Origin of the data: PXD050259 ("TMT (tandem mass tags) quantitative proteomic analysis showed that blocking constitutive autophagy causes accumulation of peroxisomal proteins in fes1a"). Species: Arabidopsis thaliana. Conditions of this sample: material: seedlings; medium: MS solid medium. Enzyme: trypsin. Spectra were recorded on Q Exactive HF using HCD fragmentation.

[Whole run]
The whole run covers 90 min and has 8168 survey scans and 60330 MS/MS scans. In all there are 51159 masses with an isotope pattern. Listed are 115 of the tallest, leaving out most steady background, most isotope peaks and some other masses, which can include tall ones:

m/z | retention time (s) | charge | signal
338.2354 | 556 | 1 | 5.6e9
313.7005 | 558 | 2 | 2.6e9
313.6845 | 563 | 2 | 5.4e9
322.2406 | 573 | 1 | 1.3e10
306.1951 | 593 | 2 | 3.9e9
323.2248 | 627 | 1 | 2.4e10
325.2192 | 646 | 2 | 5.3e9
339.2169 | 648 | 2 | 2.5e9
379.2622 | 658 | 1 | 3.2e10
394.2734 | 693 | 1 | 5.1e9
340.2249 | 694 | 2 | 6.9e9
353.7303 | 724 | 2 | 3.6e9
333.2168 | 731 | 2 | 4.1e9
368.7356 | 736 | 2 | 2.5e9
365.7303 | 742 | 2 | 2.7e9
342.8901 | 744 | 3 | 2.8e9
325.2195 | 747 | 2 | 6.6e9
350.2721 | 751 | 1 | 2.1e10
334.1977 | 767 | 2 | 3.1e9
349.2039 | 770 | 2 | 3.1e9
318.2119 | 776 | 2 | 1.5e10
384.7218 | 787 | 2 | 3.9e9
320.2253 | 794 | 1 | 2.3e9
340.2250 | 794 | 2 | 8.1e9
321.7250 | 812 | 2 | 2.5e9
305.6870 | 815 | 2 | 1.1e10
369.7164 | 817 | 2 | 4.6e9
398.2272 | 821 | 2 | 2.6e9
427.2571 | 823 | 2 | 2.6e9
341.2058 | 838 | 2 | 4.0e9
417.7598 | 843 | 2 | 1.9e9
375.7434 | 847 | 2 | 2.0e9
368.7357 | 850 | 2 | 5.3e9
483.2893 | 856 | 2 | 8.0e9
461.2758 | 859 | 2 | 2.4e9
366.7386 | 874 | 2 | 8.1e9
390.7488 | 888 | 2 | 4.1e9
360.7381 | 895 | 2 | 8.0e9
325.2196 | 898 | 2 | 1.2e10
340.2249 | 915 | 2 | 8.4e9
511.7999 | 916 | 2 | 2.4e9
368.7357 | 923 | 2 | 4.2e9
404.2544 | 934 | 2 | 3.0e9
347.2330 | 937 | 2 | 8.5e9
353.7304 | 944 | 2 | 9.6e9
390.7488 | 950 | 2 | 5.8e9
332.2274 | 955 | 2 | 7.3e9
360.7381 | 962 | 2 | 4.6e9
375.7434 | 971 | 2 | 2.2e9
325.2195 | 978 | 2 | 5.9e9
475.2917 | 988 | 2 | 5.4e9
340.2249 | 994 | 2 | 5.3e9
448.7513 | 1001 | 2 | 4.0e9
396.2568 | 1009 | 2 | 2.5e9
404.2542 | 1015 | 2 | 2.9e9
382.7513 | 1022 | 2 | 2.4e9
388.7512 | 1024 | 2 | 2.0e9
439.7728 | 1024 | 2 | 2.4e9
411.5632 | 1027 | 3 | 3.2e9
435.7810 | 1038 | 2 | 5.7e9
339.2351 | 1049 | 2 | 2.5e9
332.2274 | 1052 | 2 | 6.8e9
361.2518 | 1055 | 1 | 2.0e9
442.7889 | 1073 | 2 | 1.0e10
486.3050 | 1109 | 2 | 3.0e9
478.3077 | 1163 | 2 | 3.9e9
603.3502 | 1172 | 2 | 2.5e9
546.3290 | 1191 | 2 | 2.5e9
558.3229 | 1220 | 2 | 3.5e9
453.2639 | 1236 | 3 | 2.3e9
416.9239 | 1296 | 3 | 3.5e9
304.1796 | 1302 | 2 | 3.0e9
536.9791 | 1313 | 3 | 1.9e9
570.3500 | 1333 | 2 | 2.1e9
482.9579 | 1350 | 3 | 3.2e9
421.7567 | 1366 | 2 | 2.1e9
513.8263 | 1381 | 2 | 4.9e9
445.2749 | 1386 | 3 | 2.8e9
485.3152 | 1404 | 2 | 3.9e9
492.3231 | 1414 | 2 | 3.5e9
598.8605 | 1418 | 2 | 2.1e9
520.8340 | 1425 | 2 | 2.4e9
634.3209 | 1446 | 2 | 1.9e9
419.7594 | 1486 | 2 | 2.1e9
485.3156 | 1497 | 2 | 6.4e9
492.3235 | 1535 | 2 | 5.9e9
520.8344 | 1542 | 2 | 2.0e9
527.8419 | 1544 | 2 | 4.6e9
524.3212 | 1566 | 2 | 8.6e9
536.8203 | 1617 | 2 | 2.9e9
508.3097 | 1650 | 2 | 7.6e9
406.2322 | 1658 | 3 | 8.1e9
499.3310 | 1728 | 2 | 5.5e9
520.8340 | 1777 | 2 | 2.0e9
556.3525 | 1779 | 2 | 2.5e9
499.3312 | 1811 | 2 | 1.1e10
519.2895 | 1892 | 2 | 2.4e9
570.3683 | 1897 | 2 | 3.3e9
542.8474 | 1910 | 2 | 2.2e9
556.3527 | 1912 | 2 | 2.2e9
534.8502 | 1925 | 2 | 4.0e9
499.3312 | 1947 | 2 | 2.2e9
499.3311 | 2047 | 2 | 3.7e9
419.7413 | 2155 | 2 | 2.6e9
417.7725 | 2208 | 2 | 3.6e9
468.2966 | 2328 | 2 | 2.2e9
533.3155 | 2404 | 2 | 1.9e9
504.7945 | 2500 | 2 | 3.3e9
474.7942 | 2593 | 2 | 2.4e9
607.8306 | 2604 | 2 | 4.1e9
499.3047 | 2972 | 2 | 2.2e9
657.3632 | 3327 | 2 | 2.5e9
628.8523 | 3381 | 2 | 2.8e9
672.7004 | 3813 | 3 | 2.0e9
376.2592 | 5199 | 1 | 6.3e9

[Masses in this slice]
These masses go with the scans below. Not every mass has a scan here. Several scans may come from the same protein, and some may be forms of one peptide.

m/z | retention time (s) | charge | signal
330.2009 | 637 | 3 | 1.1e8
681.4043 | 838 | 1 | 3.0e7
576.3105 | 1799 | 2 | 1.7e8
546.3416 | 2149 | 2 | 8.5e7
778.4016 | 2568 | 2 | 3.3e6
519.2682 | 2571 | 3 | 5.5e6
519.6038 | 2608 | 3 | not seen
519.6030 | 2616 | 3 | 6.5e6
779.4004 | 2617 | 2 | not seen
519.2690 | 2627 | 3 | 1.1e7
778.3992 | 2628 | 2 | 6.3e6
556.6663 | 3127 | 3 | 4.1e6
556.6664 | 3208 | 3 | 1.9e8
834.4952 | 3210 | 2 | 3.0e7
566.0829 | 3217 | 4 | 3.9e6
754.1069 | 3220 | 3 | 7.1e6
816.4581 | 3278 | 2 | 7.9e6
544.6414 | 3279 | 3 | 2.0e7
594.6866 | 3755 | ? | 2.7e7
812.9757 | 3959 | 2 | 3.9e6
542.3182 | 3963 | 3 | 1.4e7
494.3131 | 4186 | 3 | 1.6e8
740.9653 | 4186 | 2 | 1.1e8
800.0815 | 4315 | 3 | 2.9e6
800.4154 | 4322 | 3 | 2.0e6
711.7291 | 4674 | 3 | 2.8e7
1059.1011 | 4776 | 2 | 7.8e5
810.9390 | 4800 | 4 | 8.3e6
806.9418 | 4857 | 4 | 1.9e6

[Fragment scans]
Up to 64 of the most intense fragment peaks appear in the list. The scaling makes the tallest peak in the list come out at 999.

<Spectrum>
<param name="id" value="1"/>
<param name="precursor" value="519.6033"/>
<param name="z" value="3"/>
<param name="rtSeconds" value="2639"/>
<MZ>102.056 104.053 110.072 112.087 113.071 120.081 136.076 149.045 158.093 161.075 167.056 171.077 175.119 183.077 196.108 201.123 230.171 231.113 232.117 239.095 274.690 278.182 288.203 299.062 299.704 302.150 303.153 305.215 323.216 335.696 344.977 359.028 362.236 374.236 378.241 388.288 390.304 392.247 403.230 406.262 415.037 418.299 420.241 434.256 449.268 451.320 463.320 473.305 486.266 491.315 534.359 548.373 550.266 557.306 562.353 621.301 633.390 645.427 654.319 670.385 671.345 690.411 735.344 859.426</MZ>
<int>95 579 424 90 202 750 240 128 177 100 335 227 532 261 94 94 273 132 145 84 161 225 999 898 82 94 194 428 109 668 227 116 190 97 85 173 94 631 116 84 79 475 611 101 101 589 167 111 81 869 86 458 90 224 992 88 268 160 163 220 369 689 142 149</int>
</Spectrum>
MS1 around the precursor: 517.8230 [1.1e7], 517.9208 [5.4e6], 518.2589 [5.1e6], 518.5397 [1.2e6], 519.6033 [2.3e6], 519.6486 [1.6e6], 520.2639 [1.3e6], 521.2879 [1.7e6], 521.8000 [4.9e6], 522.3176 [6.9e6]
Ranking: {"(tmtpro)-SVAAGMNAM(ox)DLR as its M+1 isotope": "near certain, 99%"}
Protein: Chaperonin CPN60, mitochondrial (CPN60, P29197) (or a close relative)
Identified fragments: 175.12: y1; 288.20: y2; 403.23: y3; 550.27: y4; 621.30: y5; 735.34: y6; 392.25: b1; 491.32: b2; 562.35: b3; 633.39: b4; 690.41: b5; 158.09: y1-NH3; 486.27: y4-CH4SO; 557.31: y5-CH4SO; 302.15: y5-H2O²⁺; 671.35: y6-CH4SO; 473.31: b2-H2O; 463.32: a2; 534.36: a3; 104.05: imm. M; 112.09: imm. R-NH3; 305.22: cleaved tag

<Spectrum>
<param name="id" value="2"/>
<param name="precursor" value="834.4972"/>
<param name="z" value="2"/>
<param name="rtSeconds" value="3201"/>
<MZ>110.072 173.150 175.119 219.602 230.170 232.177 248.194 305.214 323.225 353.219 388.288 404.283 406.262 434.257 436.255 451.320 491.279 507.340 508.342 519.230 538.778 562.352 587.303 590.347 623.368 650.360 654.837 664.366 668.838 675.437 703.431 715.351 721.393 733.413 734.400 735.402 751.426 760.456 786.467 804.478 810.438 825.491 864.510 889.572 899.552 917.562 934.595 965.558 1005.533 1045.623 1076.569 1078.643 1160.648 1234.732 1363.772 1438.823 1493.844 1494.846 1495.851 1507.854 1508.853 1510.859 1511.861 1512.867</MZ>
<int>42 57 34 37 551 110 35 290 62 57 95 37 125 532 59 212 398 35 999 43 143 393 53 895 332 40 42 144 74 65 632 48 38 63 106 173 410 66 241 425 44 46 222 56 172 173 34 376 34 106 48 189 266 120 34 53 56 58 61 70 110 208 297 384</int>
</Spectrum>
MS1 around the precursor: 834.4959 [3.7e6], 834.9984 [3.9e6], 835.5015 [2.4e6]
Ranking: {"(tmtpro)-EGVITIQDGK(tmtpro)": "near certain, 99%"}
Protein: Chaperonin CPN60, mitochondrial (CPN60, P29197) (or a close relative)
Identified fragments: 451.32: y1; 508.34: y2; 623.37: y3; 751.43: y4; 864.51: y5; 965.56: y6; 1078.64: y7; 1234.73: y9; 434.26: b1; 491.28: b2; 590.35: b3; 703.43: b4; 804.48: b5; 917.56: b6; 1045.62: b7; 1160.65: b8; 733.41: y4-H2O; 734.40: y4-NH3; 786.47: b5-H2O; 899.55: b6-H2O; 406.26: a1; 562.35: a3; 675.44: a4; 889.57: a6; 825.49: prec-H2O²⁺; 305.21: cleaved tag

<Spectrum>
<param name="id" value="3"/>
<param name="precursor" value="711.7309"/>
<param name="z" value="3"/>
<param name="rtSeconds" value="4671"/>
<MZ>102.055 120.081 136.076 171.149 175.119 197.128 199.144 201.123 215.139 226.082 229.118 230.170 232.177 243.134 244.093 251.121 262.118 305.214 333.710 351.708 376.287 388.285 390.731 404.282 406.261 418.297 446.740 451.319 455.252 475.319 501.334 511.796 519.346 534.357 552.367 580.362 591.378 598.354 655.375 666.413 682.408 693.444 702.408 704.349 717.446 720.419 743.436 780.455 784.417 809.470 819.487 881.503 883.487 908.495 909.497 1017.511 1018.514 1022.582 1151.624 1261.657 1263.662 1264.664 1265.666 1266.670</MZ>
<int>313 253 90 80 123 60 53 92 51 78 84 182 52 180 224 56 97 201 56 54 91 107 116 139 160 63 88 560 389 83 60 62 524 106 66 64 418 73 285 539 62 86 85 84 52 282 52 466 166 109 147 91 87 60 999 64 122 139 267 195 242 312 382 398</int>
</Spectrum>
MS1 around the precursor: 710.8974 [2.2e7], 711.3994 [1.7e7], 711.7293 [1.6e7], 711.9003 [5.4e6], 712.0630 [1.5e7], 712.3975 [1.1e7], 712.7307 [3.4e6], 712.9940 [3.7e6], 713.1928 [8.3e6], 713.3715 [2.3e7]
Ranking: {"(tmtpro)-TLFNELEVVEGM(ox)K(tmtpro)": "near certain, 99%"}
Protein: Chaperonin CPN60, mitochondrial (CPN60, P29197) (or a close relative)
Identified fragments: 451.32: y1; 598.35: y2; 655.38: y3; 784.42: y4; 883.49: y5; 406.26: b1; 519.35: b2; 666.41: b3; 780.46: b4; 909.50: b5; 1022.58: b6; 1151.62: b7; 534.36: y2-CH4SO; 591.38: y3-CH4SO; 720.42: y4-CH4SO; 819.49: y5-CH4SO; 501.33: b2-H2O; 881.50: a5; 171.15: internal-VV-CO; 199.14: internal-VV; 201.12: internal-EV-CO; 215.14: internal-EL-CO; 226.08: internal-NE-H2O; 229.12: internal-EV; 243.13: internal-EL; 244.09: internal-NE; 262.12: internal-FN; 102.06: imm. E; 120.08: imm. F; 305.21: cleaved tag

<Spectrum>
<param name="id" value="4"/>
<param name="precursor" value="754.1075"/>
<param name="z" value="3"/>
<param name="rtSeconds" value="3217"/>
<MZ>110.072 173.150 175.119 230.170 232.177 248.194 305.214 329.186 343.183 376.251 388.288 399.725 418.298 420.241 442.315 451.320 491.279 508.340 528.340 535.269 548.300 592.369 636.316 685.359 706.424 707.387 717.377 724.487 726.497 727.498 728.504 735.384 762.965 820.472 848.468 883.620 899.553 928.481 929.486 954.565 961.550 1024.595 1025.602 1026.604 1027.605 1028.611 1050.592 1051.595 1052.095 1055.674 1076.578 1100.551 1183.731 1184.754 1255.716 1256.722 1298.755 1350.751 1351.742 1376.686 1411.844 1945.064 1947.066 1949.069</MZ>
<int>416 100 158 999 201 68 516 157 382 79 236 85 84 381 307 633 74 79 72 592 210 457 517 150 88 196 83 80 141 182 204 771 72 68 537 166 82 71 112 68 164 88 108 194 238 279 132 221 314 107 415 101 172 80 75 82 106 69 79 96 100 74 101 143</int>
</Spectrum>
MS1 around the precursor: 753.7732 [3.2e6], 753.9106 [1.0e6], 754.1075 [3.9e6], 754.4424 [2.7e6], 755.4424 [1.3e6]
Ranking: {"(tmtpro)-DDTVILDGAGDK(tmtpro)K(tmtpro) as its M+1 isotope": "near certain, 99%"}
Protein: Chaperonin CPN60, mitochondrial (CPN60, P29197)
Identified fragments: 451.32: y1; 883.62: y2; 442.32: y2²⁺; 1055.67: y4; 528.34: y4²⁺; 1183.73: y6; 592.37: y6²⁺; 1298.76: y7; 1411.84: y8; 706.42: y8²⁺; 762.97: y9²⁺; 420.24: b1; 535.27: b2; 636.32: b3; 735.38: b4; 848.47: b5; 961.55: b6; 1076.58: b7; 1376.69: b11; 717.38: b4-H2O; 707.39: a4; 820.47: a5; 305.21: cleaved tag

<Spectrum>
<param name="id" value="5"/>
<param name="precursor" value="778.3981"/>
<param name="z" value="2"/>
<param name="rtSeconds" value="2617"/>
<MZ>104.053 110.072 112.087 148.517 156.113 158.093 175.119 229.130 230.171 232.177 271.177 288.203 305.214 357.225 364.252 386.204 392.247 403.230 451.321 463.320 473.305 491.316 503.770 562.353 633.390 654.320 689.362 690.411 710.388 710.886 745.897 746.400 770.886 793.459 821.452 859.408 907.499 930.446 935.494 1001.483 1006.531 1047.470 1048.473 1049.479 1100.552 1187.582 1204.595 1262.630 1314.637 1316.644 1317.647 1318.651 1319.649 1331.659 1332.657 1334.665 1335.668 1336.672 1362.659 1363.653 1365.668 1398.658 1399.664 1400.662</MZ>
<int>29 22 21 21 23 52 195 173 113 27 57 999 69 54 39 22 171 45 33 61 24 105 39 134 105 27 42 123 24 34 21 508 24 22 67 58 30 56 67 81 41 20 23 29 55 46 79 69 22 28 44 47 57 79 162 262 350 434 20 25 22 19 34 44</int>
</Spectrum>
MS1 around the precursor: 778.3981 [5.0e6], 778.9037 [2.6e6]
Ranking: {"(tmtpro)-SVAAGMNAM(ox)DLR": "near certain, 99%"}
Protein: Chaperonin CPN60, mitochondrial (CPN60, P29197) (or a close relative)
Identified fragments: 175.12: y1; 288.20: y2; 403.23: y3; 392.25: b1; 491.32: b2; 562.35: b3; 633.39: b4; 690.41: b5; 821.45: b6; 935.49: b7; 1006.53: b8; 158.09: y1-NH3; 271.18: y2-NH3; 386.20: y3-NH3; 859.41: y8-CH4SO; 930.45: y9-CH4SO; 1001.48: y10-CH4SO; 1047.47: y10-H2O; 1100.55: y11-CH4SO; 473.31: b2-H2O; 1204.60: b10-CH4SO; 364.25: a1; 463.32: a2; 793.46: a6; 907.50: a7; 746.40: prec-CH4SO²⁺; 104.05: imm. M; 112.09: imm. R-NH3; 305.21: cleaved tag; 1048.47: y10-H2O isotope; 1049.48: y10-H2O 2nd isotope

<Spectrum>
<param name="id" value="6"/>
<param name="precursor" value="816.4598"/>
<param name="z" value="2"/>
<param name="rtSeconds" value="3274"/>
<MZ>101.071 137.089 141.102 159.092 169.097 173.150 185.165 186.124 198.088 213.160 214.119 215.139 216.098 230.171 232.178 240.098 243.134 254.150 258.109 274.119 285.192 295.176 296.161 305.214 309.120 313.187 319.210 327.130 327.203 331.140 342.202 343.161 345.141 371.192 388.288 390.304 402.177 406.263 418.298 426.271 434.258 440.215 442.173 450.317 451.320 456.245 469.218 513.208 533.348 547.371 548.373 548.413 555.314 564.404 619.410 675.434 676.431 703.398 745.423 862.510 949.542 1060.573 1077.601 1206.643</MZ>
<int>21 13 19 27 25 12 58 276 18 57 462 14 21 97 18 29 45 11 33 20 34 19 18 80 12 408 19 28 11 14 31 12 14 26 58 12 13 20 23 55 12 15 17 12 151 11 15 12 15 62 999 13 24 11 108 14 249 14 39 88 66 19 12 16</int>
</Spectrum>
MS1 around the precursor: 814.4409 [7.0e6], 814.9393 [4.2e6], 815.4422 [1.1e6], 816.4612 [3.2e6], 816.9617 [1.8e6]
Ranking: {"NVVIEQSWGAPK(tmtpro)": "near certain, 99%"}
Protein: Chaperonin CPN60, mitochondrial (CPN60, P29197)
Identified fragments: 451.32: y1; 548.37: y2; 619.41: y3; 676.43: y4; 862.51: y5; 949.54: y6; 1077.60: y7; 1206.64: y8; 214.12: b2; 313.19: b3; 426.27: b4; 555.31: b5; 1060.57: y7-NH3; 295.18: b3-H2O; 296.16: b3-NH3; 186.12: a2; 285.19: a3; 141.10: internal-AP-CO; 169.10: internal-AP; 185.17: internal-VI-CO; 198.09: internal-QS-H2O; 213.16: internal-VI; 215.14: internal-IE-CO; 216.10: internal-QS; 240.10: internal-EQ-H2O; 243.13: internal-IE; 258.11: internal-EQ; 274.12: internal-SW; 327.13: internal-EQS-H2O; 331.14: internal-SWG; 342.20: internal-VIE; 345.14: internal-EQS; 371.19: internal-IEQ; 402.18: internal-QSW; 101.07: imm. Q; 159.09: imm. W; 305.21: cleaved tag

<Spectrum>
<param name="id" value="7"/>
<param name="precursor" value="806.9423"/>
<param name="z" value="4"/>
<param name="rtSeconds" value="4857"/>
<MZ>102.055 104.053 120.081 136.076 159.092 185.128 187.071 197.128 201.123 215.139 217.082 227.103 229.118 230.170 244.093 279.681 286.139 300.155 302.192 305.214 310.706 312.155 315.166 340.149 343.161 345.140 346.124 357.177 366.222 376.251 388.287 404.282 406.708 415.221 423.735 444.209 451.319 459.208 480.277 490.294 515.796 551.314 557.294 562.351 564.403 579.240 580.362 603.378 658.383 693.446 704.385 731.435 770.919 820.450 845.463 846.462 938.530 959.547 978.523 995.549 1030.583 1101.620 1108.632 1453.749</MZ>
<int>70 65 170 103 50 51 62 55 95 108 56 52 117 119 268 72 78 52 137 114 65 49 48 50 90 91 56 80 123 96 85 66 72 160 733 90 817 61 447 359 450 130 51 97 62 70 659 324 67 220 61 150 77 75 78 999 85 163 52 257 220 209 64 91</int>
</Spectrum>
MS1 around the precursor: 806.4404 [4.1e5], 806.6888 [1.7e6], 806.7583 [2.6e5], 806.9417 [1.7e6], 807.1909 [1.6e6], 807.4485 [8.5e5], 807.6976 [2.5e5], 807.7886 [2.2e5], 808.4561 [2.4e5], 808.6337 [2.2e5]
Ranking: {"(tmtpro)-ANLQDLAALTGGEVITDELGMNLEK(tmtpro) as its M+1 isotope": "near certain, 99%"}
Protein: Chaperonin CPN60, mitochondrial (CPN60, P29197)
Identified fragments: 451.32: y1; 580.36: y2; 693.45: y3; 938.53: y5; 995.55: y6; 1108.63: y7; 1453.75: y10; 376.25: b1; 490.29: b2; 603.38: b3; 731.44: b4; 846.46: b5; 959.55: b6; 1030.58: b7; 1101.62: b8; 562.35: y2-H2O; 978.52: y6-NH3; 185.13: internal-LA; 187.07: internal-GE; 197.13: internal-LT-H2O; 201.12: internal-DL-CO; 215.14: internal-LT; 217.08: internal-TD; 229.12: internal-DL; 244.09: internal-QD; 286.14: internal-GEV; 300.16: internal-DLA; 343.16: internal-GGEV; 345.14: internal-TGGE; 346.12: internal-TDE; 357.18: internal-LQD; 459.21: internal-ITDE; 102.06: imm. E; 104.05: imm. M; 305.21: cleaved tag

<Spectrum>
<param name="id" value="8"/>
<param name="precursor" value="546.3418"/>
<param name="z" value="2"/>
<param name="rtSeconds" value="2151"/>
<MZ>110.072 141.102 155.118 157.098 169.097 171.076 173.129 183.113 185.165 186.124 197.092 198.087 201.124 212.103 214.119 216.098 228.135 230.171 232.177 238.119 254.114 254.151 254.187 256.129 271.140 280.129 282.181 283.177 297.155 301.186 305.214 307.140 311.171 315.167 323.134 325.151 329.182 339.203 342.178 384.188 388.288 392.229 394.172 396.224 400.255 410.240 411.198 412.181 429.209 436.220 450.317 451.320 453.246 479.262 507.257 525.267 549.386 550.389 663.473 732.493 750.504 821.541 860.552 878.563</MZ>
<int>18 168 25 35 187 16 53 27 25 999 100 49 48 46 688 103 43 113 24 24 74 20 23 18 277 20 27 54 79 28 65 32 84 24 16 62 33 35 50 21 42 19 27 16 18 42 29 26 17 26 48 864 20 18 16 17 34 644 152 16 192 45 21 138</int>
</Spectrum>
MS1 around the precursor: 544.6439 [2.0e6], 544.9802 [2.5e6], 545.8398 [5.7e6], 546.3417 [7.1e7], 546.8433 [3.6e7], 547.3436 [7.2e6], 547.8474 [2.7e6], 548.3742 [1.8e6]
Ranking: {"NVGASLVK(tmtpro)": "near certain, 99%"}
Protein: Chaperonin CPN60, mitochondrial (CPN60, P29197) (or a close relative)
Identified fragments: 451.32: y1; 550.39: y2; 663.47: y3; 750.50: y4; 821.54: y5; 878.56: y6; 214.12: b2; 271.14: b3; 342.18: b4; 429.21: b5; 732.49: y4-H2O; 860.55: y6-H2O; 197.09: b2-NH3; 254.11: b3-NH3; 325.15: b4-NH3; 411.20: b5-H2O; 412.18: b5-NH3; 525.27: b6-NH3; 186.12: a2; 157.10: internal-VG; 173.13: internal-SL-CO; 183.11: internal-SL-H2O; 198.09: internal-GAS-H2O; 201.12: internal-SL; 216.10: internal-GAS; 228.14: internal-VGA; 315.17: internal-VGAS; 329.18: internal-GASL; 305.21: cleaved tag

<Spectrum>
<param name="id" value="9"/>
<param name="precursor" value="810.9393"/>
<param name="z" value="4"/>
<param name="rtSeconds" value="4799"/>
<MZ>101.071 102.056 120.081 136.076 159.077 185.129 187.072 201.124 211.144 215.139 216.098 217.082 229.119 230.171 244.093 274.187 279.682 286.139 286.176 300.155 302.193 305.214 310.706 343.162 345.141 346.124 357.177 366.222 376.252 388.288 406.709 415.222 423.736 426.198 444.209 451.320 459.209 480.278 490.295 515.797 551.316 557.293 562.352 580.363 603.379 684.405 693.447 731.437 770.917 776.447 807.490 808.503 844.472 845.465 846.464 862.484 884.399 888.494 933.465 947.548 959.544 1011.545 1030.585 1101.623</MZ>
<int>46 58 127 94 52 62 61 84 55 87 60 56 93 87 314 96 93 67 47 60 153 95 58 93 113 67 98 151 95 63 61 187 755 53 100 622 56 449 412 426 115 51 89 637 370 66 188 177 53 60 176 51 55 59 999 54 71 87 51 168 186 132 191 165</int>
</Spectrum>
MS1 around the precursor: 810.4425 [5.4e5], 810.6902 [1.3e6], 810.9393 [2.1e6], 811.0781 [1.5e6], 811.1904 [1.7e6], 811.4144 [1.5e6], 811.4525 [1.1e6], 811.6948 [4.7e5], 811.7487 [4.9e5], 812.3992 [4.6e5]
Ranking: {"(tmtpro)-ANLQDLAALTGGEVITDELGM(ox)NLEK(tmtpro) as its M+1 isotope": "near certain, 99%"}
Protein: Chaperonin CPN60, mitochondrial (CPN60, P29197)
Identified fragments: 451.32: y1; 580.36: y2; 693.45: y3; 807.49: y4; 1011.55: y6; 376.25: b1; 490.30: b2; 603.38: b3; 731.44: b4; 846.46: b5; 959.54: b6; 1030.59: b7; 1101.62: b8; 562.35: y2-H2O; 947.55: y6-CH4SO; 159.08: internal-TG; 185.13: internal-LA; 187.07: internal-GE; 201.12: internal-DL-CO; 215.14: internal-LT; 216.10: internal-TGG; 217.08: internal-TD; 229.12: internal-DL; 244.09: internal-QD; 286.14: internal-GEV; 286.18: internal-ALT; 300.16: internal-DLA; 343.16: internal-GGEV; 345.14: internal-TGGE; 346.12: internal-TDE; 357.18: internal-LQD; 459.21: internal-ITDE; 101.07: imm. Q; 102.06: imm. E; 305.21: cleaved tag

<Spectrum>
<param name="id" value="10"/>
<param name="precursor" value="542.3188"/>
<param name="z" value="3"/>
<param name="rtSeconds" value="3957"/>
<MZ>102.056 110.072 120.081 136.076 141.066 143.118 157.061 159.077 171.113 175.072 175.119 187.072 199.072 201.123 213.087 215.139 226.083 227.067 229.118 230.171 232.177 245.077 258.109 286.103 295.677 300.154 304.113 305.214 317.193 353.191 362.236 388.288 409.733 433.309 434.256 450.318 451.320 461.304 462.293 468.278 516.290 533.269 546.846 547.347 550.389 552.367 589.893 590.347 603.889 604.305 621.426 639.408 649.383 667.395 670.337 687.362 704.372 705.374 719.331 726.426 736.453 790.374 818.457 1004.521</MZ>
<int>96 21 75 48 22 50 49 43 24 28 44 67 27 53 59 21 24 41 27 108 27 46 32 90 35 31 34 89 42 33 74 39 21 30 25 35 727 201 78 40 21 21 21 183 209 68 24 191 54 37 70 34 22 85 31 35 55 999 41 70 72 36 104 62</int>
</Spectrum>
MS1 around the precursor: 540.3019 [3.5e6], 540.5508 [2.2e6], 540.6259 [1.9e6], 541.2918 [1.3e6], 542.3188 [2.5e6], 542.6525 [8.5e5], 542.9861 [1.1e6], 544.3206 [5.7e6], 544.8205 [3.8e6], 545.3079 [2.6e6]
Ranking: {"(tmtpro)-GVEDLADAVK(tmtpro)": "near certain, 99%"}
Protein: Chaperonin CPN60, mitochondrial (CPN60, P29197) (or a close relative)
Identified fragments: 451.32: y1; 550.39: y2; 621.43: y3; 736.45: y4; 362.24: b1; 461.30: b2; 590.35: b3; 705.37: b4; 818.46: b5; 1004.52: b7; 687.36: b4-H2O; 433.31: a2; 143.12: internal-AV-CO; 159.08: internal-AD-CO; 171.11: internal-AV; 187.07: internal-AD; 201.12: internal-VE-CO; 227.07: internal-ED-H2O; 229.12: internal-VE; 245.08: internal-ED; 258.11: internal-ADA; 300.15: internal-DLA; 102.06: imm. E; 305.21: cleaved tag
Apparently also in the isolation window: (tmtpro)-K(tmtpro)ADIGIAVADATDAAR (4+, m/z 542.32): 175.12: y1; 317.19: y3; 533.27: y5; 604.31: y6; 719.33: y7; 790.37: y8

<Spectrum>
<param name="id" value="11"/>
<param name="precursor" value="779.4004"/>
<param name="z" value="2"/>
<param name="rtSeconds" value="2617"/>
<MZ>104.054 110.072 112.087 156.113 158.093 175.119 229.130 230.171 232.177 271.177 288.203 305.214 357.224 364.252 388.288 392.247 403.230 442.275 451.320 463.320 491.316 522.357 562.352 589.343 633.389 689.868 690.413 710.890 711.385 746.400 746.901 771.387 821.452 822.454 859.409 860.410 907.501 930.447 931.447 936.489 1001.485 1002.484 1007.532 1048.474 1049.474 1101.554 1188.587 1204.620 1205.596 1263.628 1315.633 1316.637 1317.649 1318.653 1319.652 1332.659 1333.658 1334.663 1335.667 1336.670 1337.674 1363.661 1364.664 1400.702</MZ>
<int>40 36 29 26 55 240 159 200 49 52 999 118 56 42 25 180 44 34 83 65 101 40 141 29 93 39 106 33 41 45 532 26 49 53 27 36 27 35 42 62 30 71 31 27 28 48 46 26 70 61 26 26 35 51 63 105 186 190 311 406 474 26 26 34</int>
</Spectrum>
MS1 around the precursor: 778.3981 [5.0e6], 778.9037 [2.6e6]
Ranking: {"(tmtpro)-SVAAGMNAM(ox)DLR as its M+2 isotope": "likely, 80%", "(tmtpro)-SVAAGMN(deam)AM(ox)DLR as its M+1 isotope": "long shot, 10%", "(tmtpro)-SVAAGM(ox)NAMDLR as its M+2 isotope": "long shot, 5%"}
Protein: Chaperonin CPN60, mitochondrial (CPN60, P29197) (or a close relative)
Identified fragments for the first candidate: 175.12: y1; 288.20: y2; 403.23: y3; 392.25: b1; 491.32: b2; 562.35: b3; 633.39: b4; 690.41: b5; 821.45: b6; 158.09: y1-NH3; 271.18: y2-NH3; 859.41: y8-CH4SO; 930.45: y9-CH4SO; 1001.49: y10-CH4SO; 1363.66: b11-H2O; 1364.66: b11-NH3; 364.25: a1; 463.32: a2; 746.40: prec-CH4SO²⁺; 104.05: imm. M; 112.09: imm. R-NH3; 305.21: cleaved tag; 746.90: prec-CH4SO²⁺ isotope; 822.45: b6 isotope; 860.41: y8-CH4SO isotope; 931.45: y9-CH4SO isotope; 1002.48: y10-CH4SO isotope

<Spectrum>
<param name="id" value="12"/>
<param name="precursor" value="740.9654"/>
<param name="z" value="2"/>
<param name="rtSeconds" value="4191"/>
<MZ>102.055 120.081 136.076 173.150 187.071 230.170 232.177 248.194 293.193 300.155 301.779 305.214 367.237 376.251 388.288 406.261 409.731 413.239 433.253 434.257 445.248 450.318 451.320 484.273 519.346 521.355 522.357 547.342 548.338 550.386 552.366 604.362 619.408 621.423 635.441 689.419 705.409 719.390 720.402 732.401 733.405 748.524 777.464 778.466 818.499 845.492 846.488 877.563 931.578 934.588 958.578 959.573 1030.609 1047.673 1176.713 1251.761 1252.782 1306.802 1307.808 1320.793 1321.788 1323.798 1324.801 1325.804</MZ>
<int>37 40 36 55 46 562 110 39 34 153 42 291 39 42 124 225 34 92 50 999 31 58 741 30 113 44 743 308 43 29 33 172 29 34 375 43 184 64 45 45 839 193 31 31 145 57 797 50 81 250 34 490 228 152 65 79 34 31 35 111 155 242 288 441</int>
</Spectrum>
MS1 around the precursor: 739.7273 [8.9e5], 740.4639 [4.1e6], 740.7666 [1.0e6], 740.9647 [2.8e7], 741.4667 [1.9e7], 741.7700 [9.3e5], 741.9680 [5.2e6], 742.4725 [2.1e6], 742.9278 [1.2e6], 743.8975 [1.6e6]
Ranking: {"(tmtpro)-EIGELIAK(tmtpro)": "near certain, 99%"}
Protein: Chaperonin CPN60, mitochondrial (CPN60, P29197) (or a close relative)
Identified fragments: 451.32: y1; 522.36: y2; 635.44: y3; 748.52: y4; 877.56: y5; 934.59: y6; 1047.67: y7; 434.26: b1; 547.34: b2; 604.36: b3; 733.41: b4; 846.49: b5; 959.57: b6; 1030.61: b7; 406.26: a1; 519.35: a2; 705.41: a4; 818.50: a5; 931.58: a6; 187.07: internal-GE; 300.16: internal-IGE; 413.24: internal-IGEL; 102.06: imm. E; 305.21: cleaved tag

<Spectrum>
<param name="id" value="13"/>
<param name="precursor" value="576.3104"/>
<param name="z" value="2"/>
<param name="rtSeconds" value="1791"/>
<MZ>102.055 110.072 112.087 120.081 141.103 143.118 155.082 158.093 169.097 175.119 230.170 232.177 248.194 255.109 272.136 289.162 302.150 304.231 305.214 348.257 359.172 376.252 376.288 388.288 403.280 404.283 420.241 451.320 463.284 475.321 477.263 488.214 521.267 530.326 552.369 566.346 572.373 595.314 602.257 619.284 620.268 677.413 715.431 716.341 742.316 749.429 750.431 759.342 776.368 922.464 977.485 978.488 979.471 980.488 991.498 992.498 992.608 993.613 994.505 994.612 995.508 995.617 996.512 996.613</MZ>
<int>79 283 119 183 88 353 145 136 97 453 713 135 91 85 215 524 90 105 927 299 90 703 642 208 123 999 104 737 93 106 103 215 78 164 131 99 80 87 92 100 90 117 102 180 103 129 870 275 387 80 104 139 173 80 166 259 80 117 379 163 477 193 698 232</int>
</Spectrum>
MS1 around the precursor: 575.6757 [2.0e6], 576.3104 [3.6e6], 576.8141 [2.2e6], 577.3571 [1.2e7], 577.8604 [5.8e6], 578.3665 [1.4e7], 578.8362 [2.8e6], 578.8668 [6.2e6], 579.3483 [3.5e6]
Ranking: {"(tmtpro)-APGFGENR": "near certain, 98%"}
Protein: Chaperonin CPN60, mitochondrial (CPN60, P29197) (or a close relative)
Identified fragments: 175.12: y1; 289.16: y2; 776.37: y7; 376.25: b1; 530.33: b3; 158.09: y1-NH3; 272.14: y2-NH3; 759.34: y7-NH3; 348.26: a1; 302.15: internal-PGF; 359.17: internal-PGFG; 488.21: internal-PGFGE; 602.26: internal-PGFGEN; 102.06: imm. E; 112.09: imm. R-NH3; 120.08: imm. F; 305.21: cleaved tag

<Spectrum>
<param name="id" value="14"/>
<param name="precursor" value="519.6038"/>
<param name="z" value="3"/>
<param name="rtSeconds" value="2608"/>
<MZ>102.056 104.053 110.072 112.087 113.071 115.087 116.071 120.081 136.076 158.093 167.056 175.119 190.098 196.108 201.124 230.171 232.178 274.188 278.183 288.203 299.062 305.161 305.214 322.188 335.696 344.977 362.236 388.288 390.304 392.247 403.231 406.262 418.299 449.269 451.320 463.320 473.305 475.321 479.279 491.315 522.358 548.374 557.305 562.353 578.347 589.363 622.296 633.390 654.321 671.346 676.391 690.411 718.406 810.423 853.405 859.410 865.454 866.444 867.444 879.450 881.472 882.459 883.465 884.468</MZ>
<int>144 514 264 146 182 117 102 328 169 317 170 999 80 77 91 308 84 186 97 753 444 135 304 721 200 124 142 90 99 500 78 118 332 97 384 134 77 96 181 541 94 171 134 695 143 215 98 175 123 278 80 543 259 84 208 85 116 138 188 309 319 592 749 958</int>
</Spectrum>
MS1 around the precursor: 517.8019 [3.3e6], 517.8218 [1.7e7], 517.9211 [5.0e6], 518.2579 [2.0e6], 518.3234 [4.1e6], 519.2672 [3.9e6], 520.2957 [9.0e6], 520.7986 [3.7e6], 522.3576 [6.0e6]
Ranking: {"(tmtpro)-SVAAGMNAM(ox)DLR as its M+1 isotope": "toss-up, 50%", "(tmtpro)-SVAAGM(ox)NAMDLR as its M+1 isotope": "toss-up, 45%"}
Too few site-determining ions to place the modification firmly.
Protein: Chaperonin CPN60, mitochondrial (CPN60, P29197) (or a close relative)
Identified fragments for the first candidate: 175.12: y1; 288.20: y2; 403.23: y3; 392.25: b1; 491.32: b2; 562.35: b3; 633.39: b4; 690.41: b5; 158.09: y1-NH3; 557.31: y5-CH4SO; 671.35: y6-CH4SO; 859.41: y8-CH4SO; 473.31: b2-H2O; 463.32: a2; 104.05: imm. M; 112.09: imm. R-NH3; 305.21: cleaved tag

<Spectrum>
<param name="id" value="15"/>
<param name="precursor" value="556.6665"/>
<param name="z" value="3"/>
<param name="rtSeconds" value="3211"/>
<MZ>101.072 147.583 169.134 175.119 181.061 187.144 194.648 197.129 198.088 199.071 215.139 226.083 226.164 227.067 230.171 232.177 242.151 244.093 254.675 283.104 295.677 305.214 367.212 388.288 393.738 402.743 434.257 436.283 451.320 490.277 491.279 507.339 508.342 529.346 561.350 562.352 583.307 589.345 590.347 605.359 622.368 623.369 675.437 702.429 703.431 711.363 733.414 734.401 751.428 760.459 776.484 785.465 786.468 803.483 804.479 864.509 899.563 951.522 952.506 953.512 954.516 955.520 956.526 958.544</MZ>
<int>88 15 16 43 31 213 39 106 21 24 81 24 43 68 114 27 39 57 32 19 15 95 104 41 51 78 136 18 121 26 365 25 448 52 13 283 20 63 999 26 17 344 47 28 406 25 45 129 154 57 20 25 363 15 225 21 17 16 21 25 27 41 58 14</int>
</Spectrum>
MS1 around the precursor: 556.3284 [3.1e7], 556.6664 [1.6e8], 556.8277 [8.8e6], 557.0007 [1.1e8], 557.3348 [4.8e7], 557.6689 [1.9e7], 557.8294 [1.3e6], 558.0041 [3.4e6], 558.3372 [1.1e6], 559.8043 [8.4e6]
Same neutral mass as scan 2, at another charge and at about the same time. The peaks in common include that scan's b3, b4, b5, y1, y2, y3, y4 and y5.
Ranking: {"(tmtpro)-EGVITIQDGK(tmtpro)": "near certain, 99%"}
Protein: Chaperonin CPN60, mitochondrial (CPN60, P29197) (or a close relative)
Identified fragments: 451.32: y1; 226.16: y1²⁺; 508.34: y2; 254.68: y2²⁺; 623.37: y3; 751.43: y4; 864.51: y5; 434.26: b1; 491.28: b2; 590.35: b3; 703.43: b4; 804.48: b5; 605.36: y3-H2O; 733.41: y4-H2O; 734.40: y4-NH3; 367.21: y4-H2O²⁺; 786.47: b5-H2O; 562.35: a3; 675.44: a4; 776.48: a5; 187.14: internal-IT-CO; 197.13: internal-IT-H2O; 215.14: internal-IT; 242.15: internal-IQ; 244.09: internal-QD; 101.07: imm. Q; 305.21: cleaved tag

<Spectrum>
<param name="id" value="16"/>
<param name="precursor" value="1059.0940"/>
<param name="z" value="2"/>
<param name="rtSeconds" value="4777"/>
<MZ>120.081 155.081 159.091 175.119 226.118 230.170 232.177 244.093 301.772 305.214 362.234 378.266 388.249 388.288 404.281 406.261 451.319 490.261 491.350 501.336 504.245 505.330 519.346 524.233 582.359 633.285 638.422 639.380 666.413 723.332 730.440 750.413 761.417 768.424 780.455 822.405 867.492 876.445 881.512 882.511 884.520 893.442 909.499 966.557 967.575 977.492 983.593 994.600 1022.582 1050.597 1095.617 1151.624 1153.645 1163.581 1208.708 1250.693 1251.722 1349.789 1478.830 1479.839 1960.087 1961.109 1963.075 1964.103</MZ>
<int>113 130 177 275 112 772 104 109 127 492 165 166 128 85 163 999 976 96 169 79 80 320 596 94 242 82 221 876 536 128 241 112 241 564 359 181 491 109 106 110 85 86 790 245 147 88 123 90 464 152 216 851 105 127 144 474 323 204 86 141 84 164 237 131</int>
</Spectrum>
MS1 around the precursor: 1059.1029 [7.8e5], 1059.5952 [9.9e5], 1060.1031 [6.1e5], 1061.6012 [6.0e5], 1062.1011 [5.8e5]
Relative to scan 3, the neutral mass is about 16.00 Da lighter. Shared peaks include that scan's b1, b2, b3, b4, b5, b6, b7 and y1. Moved by the same mass: that scan's y2 to 582.36, y3 to 639.38, y4 to 768.42, y5 to 867.49.
Ranking: {"(tmtpro)-TLFNELEVVEGMK(tmtpro)": "near certain, 99%"}
Protein: Chaperonin CPN60, mitochondrial (CPN60, P29197) (or a close relative)
Identified fragments: 451.32: y1; 582.36: y2; 639.38: y3; 768.42: y4; 867.49: y5; 966.56: y6; 406.26: b1; 519.35: b2; 666.41: b3; 780.46: b4; 909.50: b5; 1022.58: b6; 1151.62: b7; 1250.69: b8; 750.41: y4-H2O; 501.34: b2-H2O; 378.27: a1; 491.35: a2; 638.42: a3; 244.09: internal-NE; 504.25: internal-LFNE; 120.08: imm. F; 305.21: cleaved tag

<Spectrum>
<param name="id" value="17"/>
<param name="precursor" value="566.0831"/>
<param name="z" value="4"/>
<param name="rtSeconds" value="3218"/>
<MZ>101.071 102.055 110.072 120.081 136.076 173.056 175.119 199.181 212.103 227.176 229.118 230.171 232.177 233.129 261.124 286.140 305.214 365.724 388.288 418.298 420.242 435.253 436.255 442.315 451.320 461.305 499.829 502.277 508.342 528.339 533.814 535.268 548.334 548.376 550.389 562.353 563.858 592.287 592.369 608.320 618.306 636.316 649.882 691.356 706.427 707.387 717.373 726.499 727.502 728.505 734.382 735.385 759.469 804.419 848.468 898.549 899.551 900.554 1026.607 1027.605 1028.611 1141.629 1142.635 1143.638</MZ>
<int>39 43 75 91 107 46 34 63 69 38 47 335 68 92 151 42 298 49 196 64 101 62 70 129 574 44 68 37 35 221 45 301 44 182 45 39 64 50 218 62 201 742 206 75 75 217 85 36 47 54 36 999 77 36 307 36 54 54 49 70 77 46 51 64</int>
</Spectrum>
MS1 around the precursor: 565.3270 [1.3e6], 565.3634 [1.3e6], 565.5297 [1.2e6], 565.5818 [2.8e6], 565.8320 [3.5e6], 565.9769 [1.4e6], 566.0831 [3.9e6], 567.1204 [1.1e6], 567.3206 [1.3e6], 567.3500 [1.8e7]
Ranking: {"(tmtpro)-DDTVILDGAGDK(tmtpro)K(tmtpro) as its M+2 isotope": "near certain, 99%"}
Protein: Chaperonin CPN60, mitochondrial (CPN60, P29197)
Identified fragments: 451.32: y1; 442.32: y2²⁺; 499.83: y3²⁺; 528.34: y4²⁺; 563.86: y5²⁺; 592.37: y6²⁺; 649.88: y7²⁺; 706.43: y8²⁺; 420.24: b1; 535.27: b2; 636.32: b3; 735.39: b4; 848.47: b5; 618.31: b3-H2O; 717.37: b4-H2O; 608.32: a3; 707.39: a4; 173.06: internal-DG; 199.18: internal-IL-CO; 227.18: internal-IL; 229.12: internal-LD; 286.14: internal-LDG; 548.33: internal-DK(tmtpro); 305.21: cleaved tag

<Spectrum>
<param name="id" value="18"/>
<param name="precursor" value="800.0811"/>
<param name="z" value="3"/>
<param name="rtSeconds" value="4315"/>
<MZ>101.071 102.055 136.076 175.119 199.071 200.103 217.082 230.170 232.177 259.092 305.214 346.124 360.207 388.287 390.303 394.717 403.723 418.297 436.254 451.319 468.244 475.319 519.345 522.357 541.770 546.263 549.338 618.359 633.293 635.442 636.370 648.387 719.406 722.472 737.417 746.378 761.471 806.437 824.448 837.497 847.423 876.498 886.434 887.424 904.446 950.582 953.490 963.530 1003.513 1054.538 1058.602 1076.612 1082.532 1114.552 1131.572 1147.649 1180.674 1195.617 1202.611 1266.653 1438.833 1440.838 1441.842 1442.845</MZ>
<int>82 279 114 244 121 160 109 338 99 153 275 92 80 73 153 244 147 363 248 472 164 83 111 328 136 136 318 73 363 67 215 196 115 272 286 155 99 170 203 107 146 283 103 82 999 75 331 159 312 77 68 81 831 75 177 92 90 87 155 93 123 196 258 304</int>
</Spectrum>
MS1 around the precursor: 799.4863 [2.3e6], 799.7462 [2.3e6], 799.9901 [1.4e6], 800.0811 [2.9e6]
Ranking: {"(tmtpro)-MISTSEEIAQVGTISANGER as its M+1 isotope": "near certain, 99%"}
Protein: Chaperonin CPN60, mitochondrial (CPN60, P29197)
Identified fragments: 175.12: y1; 546.26: y5; 633.29: y6; 746.38: y7; 847.42: y8; 904.45: y9; 1003.51: y10; 1131.57: y11; 1202.61: y12; 436.25: b1; 549.34: b2; 636.37: b3; 737.42: b4; 824.45: b5; 953.49: b6; 1082.53: b7; 1195.62: b8; 1266.65: b9; 886.43: y9-H2O; 887.42: y9-NH3; 1114.55: y11-NH3; 618.36: b3-H2O; 719.41: b4-H2O; 806.44: b5-H2O; 1054.54: a7; 199.07: internal-SE-H2O; 200.10: internal-AQ; 217.08: internal-SE; 259.09: internal-EE; 346.12: internal-SEE; 101.07: imm. Q; 102.06: imm. E; 305.21: cleaved tag

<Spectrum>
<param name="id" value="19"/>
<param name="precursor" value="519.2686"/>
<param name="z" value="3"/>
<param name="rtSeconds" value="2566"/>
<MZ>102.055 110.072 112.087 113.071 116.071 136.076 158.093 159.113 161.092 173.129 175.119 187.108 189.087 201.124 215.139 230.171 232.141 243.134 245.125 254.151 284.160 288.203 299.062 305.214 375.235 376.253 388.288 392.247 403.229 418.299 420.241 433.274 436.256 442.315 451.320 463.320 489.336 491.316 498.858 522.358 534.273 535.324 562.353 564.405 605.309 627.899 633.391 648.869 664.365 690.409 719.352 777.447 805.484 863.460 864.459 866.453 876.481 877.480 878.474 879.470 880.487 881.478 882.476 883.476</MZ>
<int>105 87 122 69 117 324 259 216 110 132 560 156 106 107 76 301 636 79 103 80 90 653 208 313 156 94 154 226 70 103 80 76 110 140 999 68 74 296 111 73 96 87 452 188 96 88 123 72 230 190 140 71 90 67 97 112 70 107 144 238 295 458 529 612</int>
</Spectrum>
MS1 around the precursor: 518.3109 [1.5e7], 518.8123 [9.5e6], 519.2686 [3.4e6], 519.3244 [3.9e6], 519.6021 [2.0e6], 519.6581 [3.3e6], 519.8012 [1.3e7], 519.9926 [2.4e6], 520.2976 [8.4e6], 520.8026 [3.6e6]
The same neutral mass as scan 5, in a different charge state. A modification may sit on another residue here, which would move the fragments between the two sites. Recurring here: that scan's b1, b2, b3, b4, b5, y1, y2 and y3.
Ranking: {"(tmtpro)-SVAAGM(ox)NAMDLR": "near certain, 99%"}
Protein: Chaperonin CPN60, mitochondrial (CPN60, P29197) (or a close relative)
Identified fragments: 175.12: y1; 288.20: y2; 403.23: y3; 534.27: y4; 605.31: y5; 719.35: y6; 392.25: b1; 491.32: b2; 562.35: b3; 633.39: b4; 690.41: b5; 158.09: y1-NH3; 463.32: a2; 112.09: imm. R-NH3; 305.21: cleaved tag

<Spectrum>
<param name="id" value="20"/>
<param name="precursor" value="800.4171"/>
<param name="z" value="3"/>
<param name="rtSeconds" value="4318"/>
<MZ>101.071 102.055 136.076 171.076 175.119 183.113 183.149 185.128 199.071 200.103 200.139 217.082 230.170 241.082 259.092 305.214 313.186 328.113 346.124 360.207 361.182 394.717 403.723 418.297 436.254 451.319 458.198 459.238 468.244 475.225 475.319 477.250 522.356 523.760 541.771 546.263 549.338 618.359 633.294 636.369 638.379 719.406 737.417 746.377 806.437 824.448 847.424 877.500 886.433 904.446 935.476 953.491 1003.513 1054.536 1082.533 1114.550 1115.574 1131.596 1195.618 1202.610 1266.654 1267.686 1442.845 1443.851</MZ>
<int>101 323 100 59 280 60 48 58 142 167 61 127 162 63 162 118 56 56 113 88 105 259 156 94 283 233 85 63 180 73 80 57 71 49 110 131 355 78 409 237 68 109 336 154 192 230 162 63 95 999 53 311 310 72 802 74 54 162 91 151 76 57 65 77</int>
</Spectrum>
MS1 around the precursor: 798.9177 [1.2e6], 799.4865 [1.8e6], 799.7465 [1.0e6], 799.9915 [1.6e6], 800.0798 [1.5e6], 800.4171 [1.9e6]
Ranking: {"(tmtpro)-MISTSEEIAQVGTISANGER as its M+2 isotope": "near certain, 99%"}
Protein: Chaperonin CPN60, mitochondrial (CPN60, P29197)
Identified fragments: 175.12: y1; 361.18: y3; 475.23: y4; 546.26: y5; 633.29: y6; 746.38: y7; 847.42: y8; 904.45: y9; 1003.51: y10; 1202.61: y12; 436.25: b1; 549.34: b2; 636.37: b3; 737.42: b4; 824.45: b5; 953.49: b6; 1082.53: b7; 1195.62: b8; 1266.65: b9; 458.20: y4-NH3; 886.43: y9-H2O; 1114.55: y11-NH3; 618.36: b3-H2O; 719.41: b4-H2O; 806.44: b5-H2O; 935.48: b6-H2O; 1054.54: a7; 185.13: internal-IA; 199.07: internal-SE-H2O; 200.10: internal-AQ; 217.08: internal-SE; 241.08: internal-EE-H2O; 259.09: internal-EE; 313.19: internal-IAQ; 328.11: internal-SEE-H2O; 346.12: internal-SEE; 101.07: imm. Q; 102.06: imm. E; 305.21: cleaved tag

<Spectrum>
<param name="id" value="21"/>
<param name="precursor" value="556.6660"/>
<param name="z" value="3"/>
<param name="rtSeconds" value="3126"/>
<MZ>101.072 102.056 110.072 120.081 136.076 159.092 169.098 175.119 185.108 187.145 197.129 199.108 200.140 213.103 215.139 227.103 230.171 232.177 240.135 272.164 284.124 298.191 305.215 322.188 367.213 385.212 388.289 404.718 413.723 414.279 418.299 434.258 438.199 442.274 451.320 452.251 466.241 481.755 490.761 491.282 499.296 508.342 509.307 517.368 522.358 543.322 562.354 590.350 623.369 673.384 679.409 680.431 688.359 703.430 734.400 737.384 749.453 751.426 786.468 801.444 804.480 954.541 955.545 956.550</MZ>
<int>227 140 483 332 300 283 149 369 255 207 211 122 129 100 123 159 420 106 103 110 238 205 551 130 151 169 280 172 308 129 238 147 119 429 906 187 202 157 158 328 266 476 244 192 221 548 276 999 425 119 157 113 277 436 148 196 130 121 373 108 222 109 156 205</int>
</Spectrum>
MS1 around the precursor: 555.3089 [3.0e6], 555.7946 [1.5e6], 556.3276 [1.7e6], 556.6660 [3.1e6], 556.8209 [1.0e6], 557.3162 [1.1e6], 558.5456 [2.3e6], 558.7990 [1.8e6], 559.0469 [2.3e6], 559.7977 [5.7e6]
Same precursor as scan 15. Recurring here: that scan's b2, b3, b4, b5, y1, y2, y3 and y4.
Ranking: {"(tmtpro)-EGVITIQDGK(tmtpro)": "near certain, 99%"}
Protein: Chaperonin CPN60, mitochondrial (CPN60, P29197) (or a close relative)
Identified fragments: 451.32: y1; 508.34: y2; 623.37: y3; 751.43: y4; 434.26: b1; 491.28: b2; 590.35: b3; 703.43: b4; 804.48: b5; 734.40: y4-NH3; 367.21: y4-H2O²⁺; 786.47: b5-H2O; 562.35: a3; 101.07: imm. Q; 102.06: imm. E; 305.22: cleaved tag

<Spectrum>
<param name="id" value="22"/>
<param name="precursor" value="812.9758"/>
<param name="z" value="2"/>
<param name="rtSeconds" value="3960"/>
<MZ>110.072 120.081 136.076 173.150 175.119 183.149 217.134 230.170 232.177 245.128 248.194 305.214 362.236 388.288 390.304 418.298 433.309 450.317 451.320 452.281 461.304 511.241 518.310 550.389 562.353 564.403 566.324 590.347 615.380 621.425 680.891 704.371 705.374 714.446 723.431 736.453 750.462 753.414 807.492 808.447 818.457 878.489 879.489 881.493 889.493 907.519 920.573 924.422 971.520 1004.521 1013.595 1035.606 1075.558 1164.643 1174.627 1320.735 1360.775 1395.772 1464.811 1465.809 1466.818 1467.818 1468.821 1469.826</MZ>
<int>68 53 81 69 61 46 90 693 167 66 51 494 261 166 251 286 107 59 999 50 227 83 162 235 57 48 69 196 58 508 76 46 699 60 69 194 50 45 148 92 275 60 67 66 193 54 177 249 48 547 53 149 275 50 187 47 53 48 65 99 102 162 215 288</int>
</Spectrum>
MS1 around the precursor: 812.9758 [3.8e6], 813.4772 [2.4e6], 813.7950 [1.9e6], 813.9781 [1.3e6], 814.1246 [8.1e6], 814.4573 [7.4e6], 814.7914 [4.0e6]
Same neutral mass as scan 10, in a different charge state and at about the same time. Recurring here: that scan's b3, b4, b5, b7, y1, y2, y3 and y4.
Ranking: {"(tmtpro)-GVEDLADAVK(tmtpro)": "near certain, 99%"}
Protein: Chaperonin CPN60, mitochondrial (CPN60, P29197) (or a close relative)
Identified fragments: 451.32: y1; 550.39: y2; 621.43: y3; 736.45: y4; 807.49: y5; 920.57: y6; 1035.61: y7; 1164.64: y8; 362.24: b1; 461.30: b2; 590.35: b3; 705.37: b4; 818.46: b5; 889.49: b6; 1004.52: b7; 1075.56: b8; 1174.63: b9; 452.28: y6-NH3²⁺; 433.31: a2; 562.35: a3; 305.21: cleaved tag

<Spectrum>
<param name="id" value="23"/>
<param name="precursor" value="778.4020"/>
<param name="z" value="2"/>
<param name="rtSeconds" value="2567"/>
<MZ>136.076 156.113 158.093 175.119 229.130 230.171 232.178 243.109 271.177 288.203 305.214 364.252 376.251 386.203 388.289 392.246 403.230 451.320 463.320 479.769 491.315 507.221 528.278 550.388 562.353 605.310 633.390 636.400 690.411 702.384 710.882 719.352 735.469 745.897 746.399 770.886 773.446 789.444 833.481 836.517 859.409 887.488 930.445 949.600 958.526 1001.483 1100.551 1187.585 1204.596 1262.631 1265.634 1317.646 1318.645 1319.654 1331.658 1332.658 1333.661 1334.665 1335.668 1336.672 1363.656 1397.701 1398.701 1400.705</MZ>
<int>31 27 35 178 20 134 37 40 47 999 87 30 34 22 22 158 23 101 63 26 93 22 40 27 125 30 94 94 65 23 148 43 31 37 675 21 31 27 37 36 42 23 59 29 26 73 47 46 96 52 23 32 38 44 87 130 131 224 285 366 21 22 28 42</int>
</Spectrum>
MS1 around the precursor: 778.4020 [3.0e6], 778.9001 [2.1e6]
The same neutral mass as scan 19, in a different charge state and at about the same time. Recurring here: scan 19's b3, b4, b5, y1, y2, y3, y5 and y6.
Ranking: {"(tmtpro)-SVAAGM(ox)NAMDLR": "near certain, 99%"}
Protein: Chaperonin CPN60, mitochondrial (CPN60, P29197) (or a close relative)
Identified fragments: 175.12: y1; 288.20: y2; 403.23: y3; 605.31: y5; 719.35: y6; 392.25: b1; 491.32: b2; 562.35: b3; 633.39: b4; 690.41: b5; 158.09: y1-NH3; 271.18: y2-NH3; 386.20: y3-NH3; 859.41: y8-CH4SO; 930.45: y9-CH4SO; 1001.48: y10-CH4SO; 1100.55: y11-CH4SO; 773.45: b6-CH4SO; 887.49: b7-CH4SO; 958.53: b8-CH4SO; 1204.60: b10-CH4SO; 1363.66: b11-H2O; 364.25: a1; 463.32: a2; 746.40: prec-CH4SO²⁺; 305.21: cleaved tag

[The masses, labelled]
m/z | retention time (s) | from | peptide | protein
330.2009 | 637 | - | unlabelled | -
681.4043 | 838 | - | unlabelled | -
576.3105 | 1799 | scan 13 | (tmtpro)-APGFGENR | CPN60 (or a close relative)
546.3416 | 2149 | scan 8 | NVGASLVK(tmtpro) | CPN60 (or a close relative)
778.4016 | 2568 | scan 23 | (tmtpro)-SVAAGM(ox)NAMDLR | CPN60 (or a close relative)
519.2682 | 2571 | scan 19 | (tmtpro)-SVAAGM(ox)NAMDLR | CPN60 (or a close relative)
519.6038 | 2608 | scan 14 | (tmtpro)-SVAAGMNAM(ox)DLR as its M+1 isotope (site uncertain) | CPN60 (or a close relative)
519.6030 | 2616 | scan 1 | (tmtpro)-SVAAGMNAM(ox)DLR as its M+1 isotope | CPN60 (or a close relative)
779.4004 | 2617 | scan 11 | (tmtpro)-SVAAGMNAM(ox)DLR as its M+2 isotope (modification uncertain) | CPN60 (or a close relative)
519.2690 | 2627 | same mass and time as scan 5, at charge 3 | (tmtpro)-SVAAGMNAM(ox)DLR | CPN60 (or a close relative)
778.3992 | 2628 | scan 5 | (tmtpro)-SVAAGMNAM(ox)DLR | CPN60 (or a close relative)
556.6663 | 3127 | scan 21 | (tmtpro)-EGVITIQDGK(tmtpro) | CPN60 (or a close relative)
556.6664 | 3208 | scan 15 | (tmtpro)-EGVITIQDGK(tmtpro) | CPN60 (or a close relative)
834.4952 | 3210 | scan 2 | (tmtpro)-EGVITIQDGK(tmtpro) | CPN60 (or a close relative)
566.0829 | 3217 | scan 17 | (tmtpro)-DDTVILDGAGDK(tmtpro)K(tmtpro) as its M+2 isotope | CPN60
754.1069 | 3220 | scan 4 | (tmtpro)-DDTVILDGAGDK(tmtpro)K(tmtpro) as its M+1 isotope | CPN60
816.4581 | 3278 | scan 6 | NVVIEQSWGAPK(tmtpro) | CPN60
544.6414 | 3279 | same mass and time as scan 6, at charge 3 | NVVIEQSWGAPK(tmtpro) | CPN60
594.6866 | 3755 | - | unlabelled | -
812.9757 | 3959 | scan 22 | (tmtpro)-GVEDLADAVK(tmtpro) | CPN60 (or a close relative)
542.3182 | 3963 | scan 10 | (tmtpro)-GVEDLADAVK(tmtpro) | CPN60 (or a close relative)
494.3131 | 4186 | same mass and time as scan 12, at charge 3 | (tmtpro)-EIGELIAK(tmtpro) | CPN60 (or a close relative)
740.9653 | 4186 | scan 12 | (tmtpro)-EIGELIAK(tmtpro) | CPN60 (or a close relative)
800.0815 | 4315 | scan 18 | (tmtpro)-MISTSEEIAQVGTISANGER as its M+1 isotope | CPN60
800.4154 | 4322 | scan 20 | (tmtpro)-MISTSEEIAQVGTISANGER as its M+2 isotope | CPN60
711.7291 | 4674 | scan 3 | (tmtpro)-TLFNELEVVEGM(ox)K(tmtpro) | CPN60 (or a close relative)
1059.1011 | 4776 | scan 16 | (tmtpro)-TLFNELEVVEGMK(tmtpro) | CPN60 (or a close relative)
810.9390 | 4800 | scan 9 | (tmtpro)-ANLQDLAALTGGEVITDELGM(ox)NLEK(tmtpro) as its M+1 isotope | CPN60
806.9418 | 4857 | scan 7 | (tmtpro)-ANLQDLAALTGGEVITDELGMNLEK(tmtpro) as its M+1 isotope | CPN60

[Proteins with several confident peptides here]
- Scans 1, 2, 3, 4, 5, 6, 7, 8, 9, 10, 11, 12, 13, 14, 15, 16, 17, 18, 19, 20, 21, 22 and 23: 11 peptides of Chaperonin CPN60, mitochondrial (CPN60, P29197). These scans cover residues 49-58, 67-78, 98-105, 136-147, 167-194, 202-224, 308-315, 317-341 and 358-370 of its 577 residues. 7 of the peptides could also come from a close relative.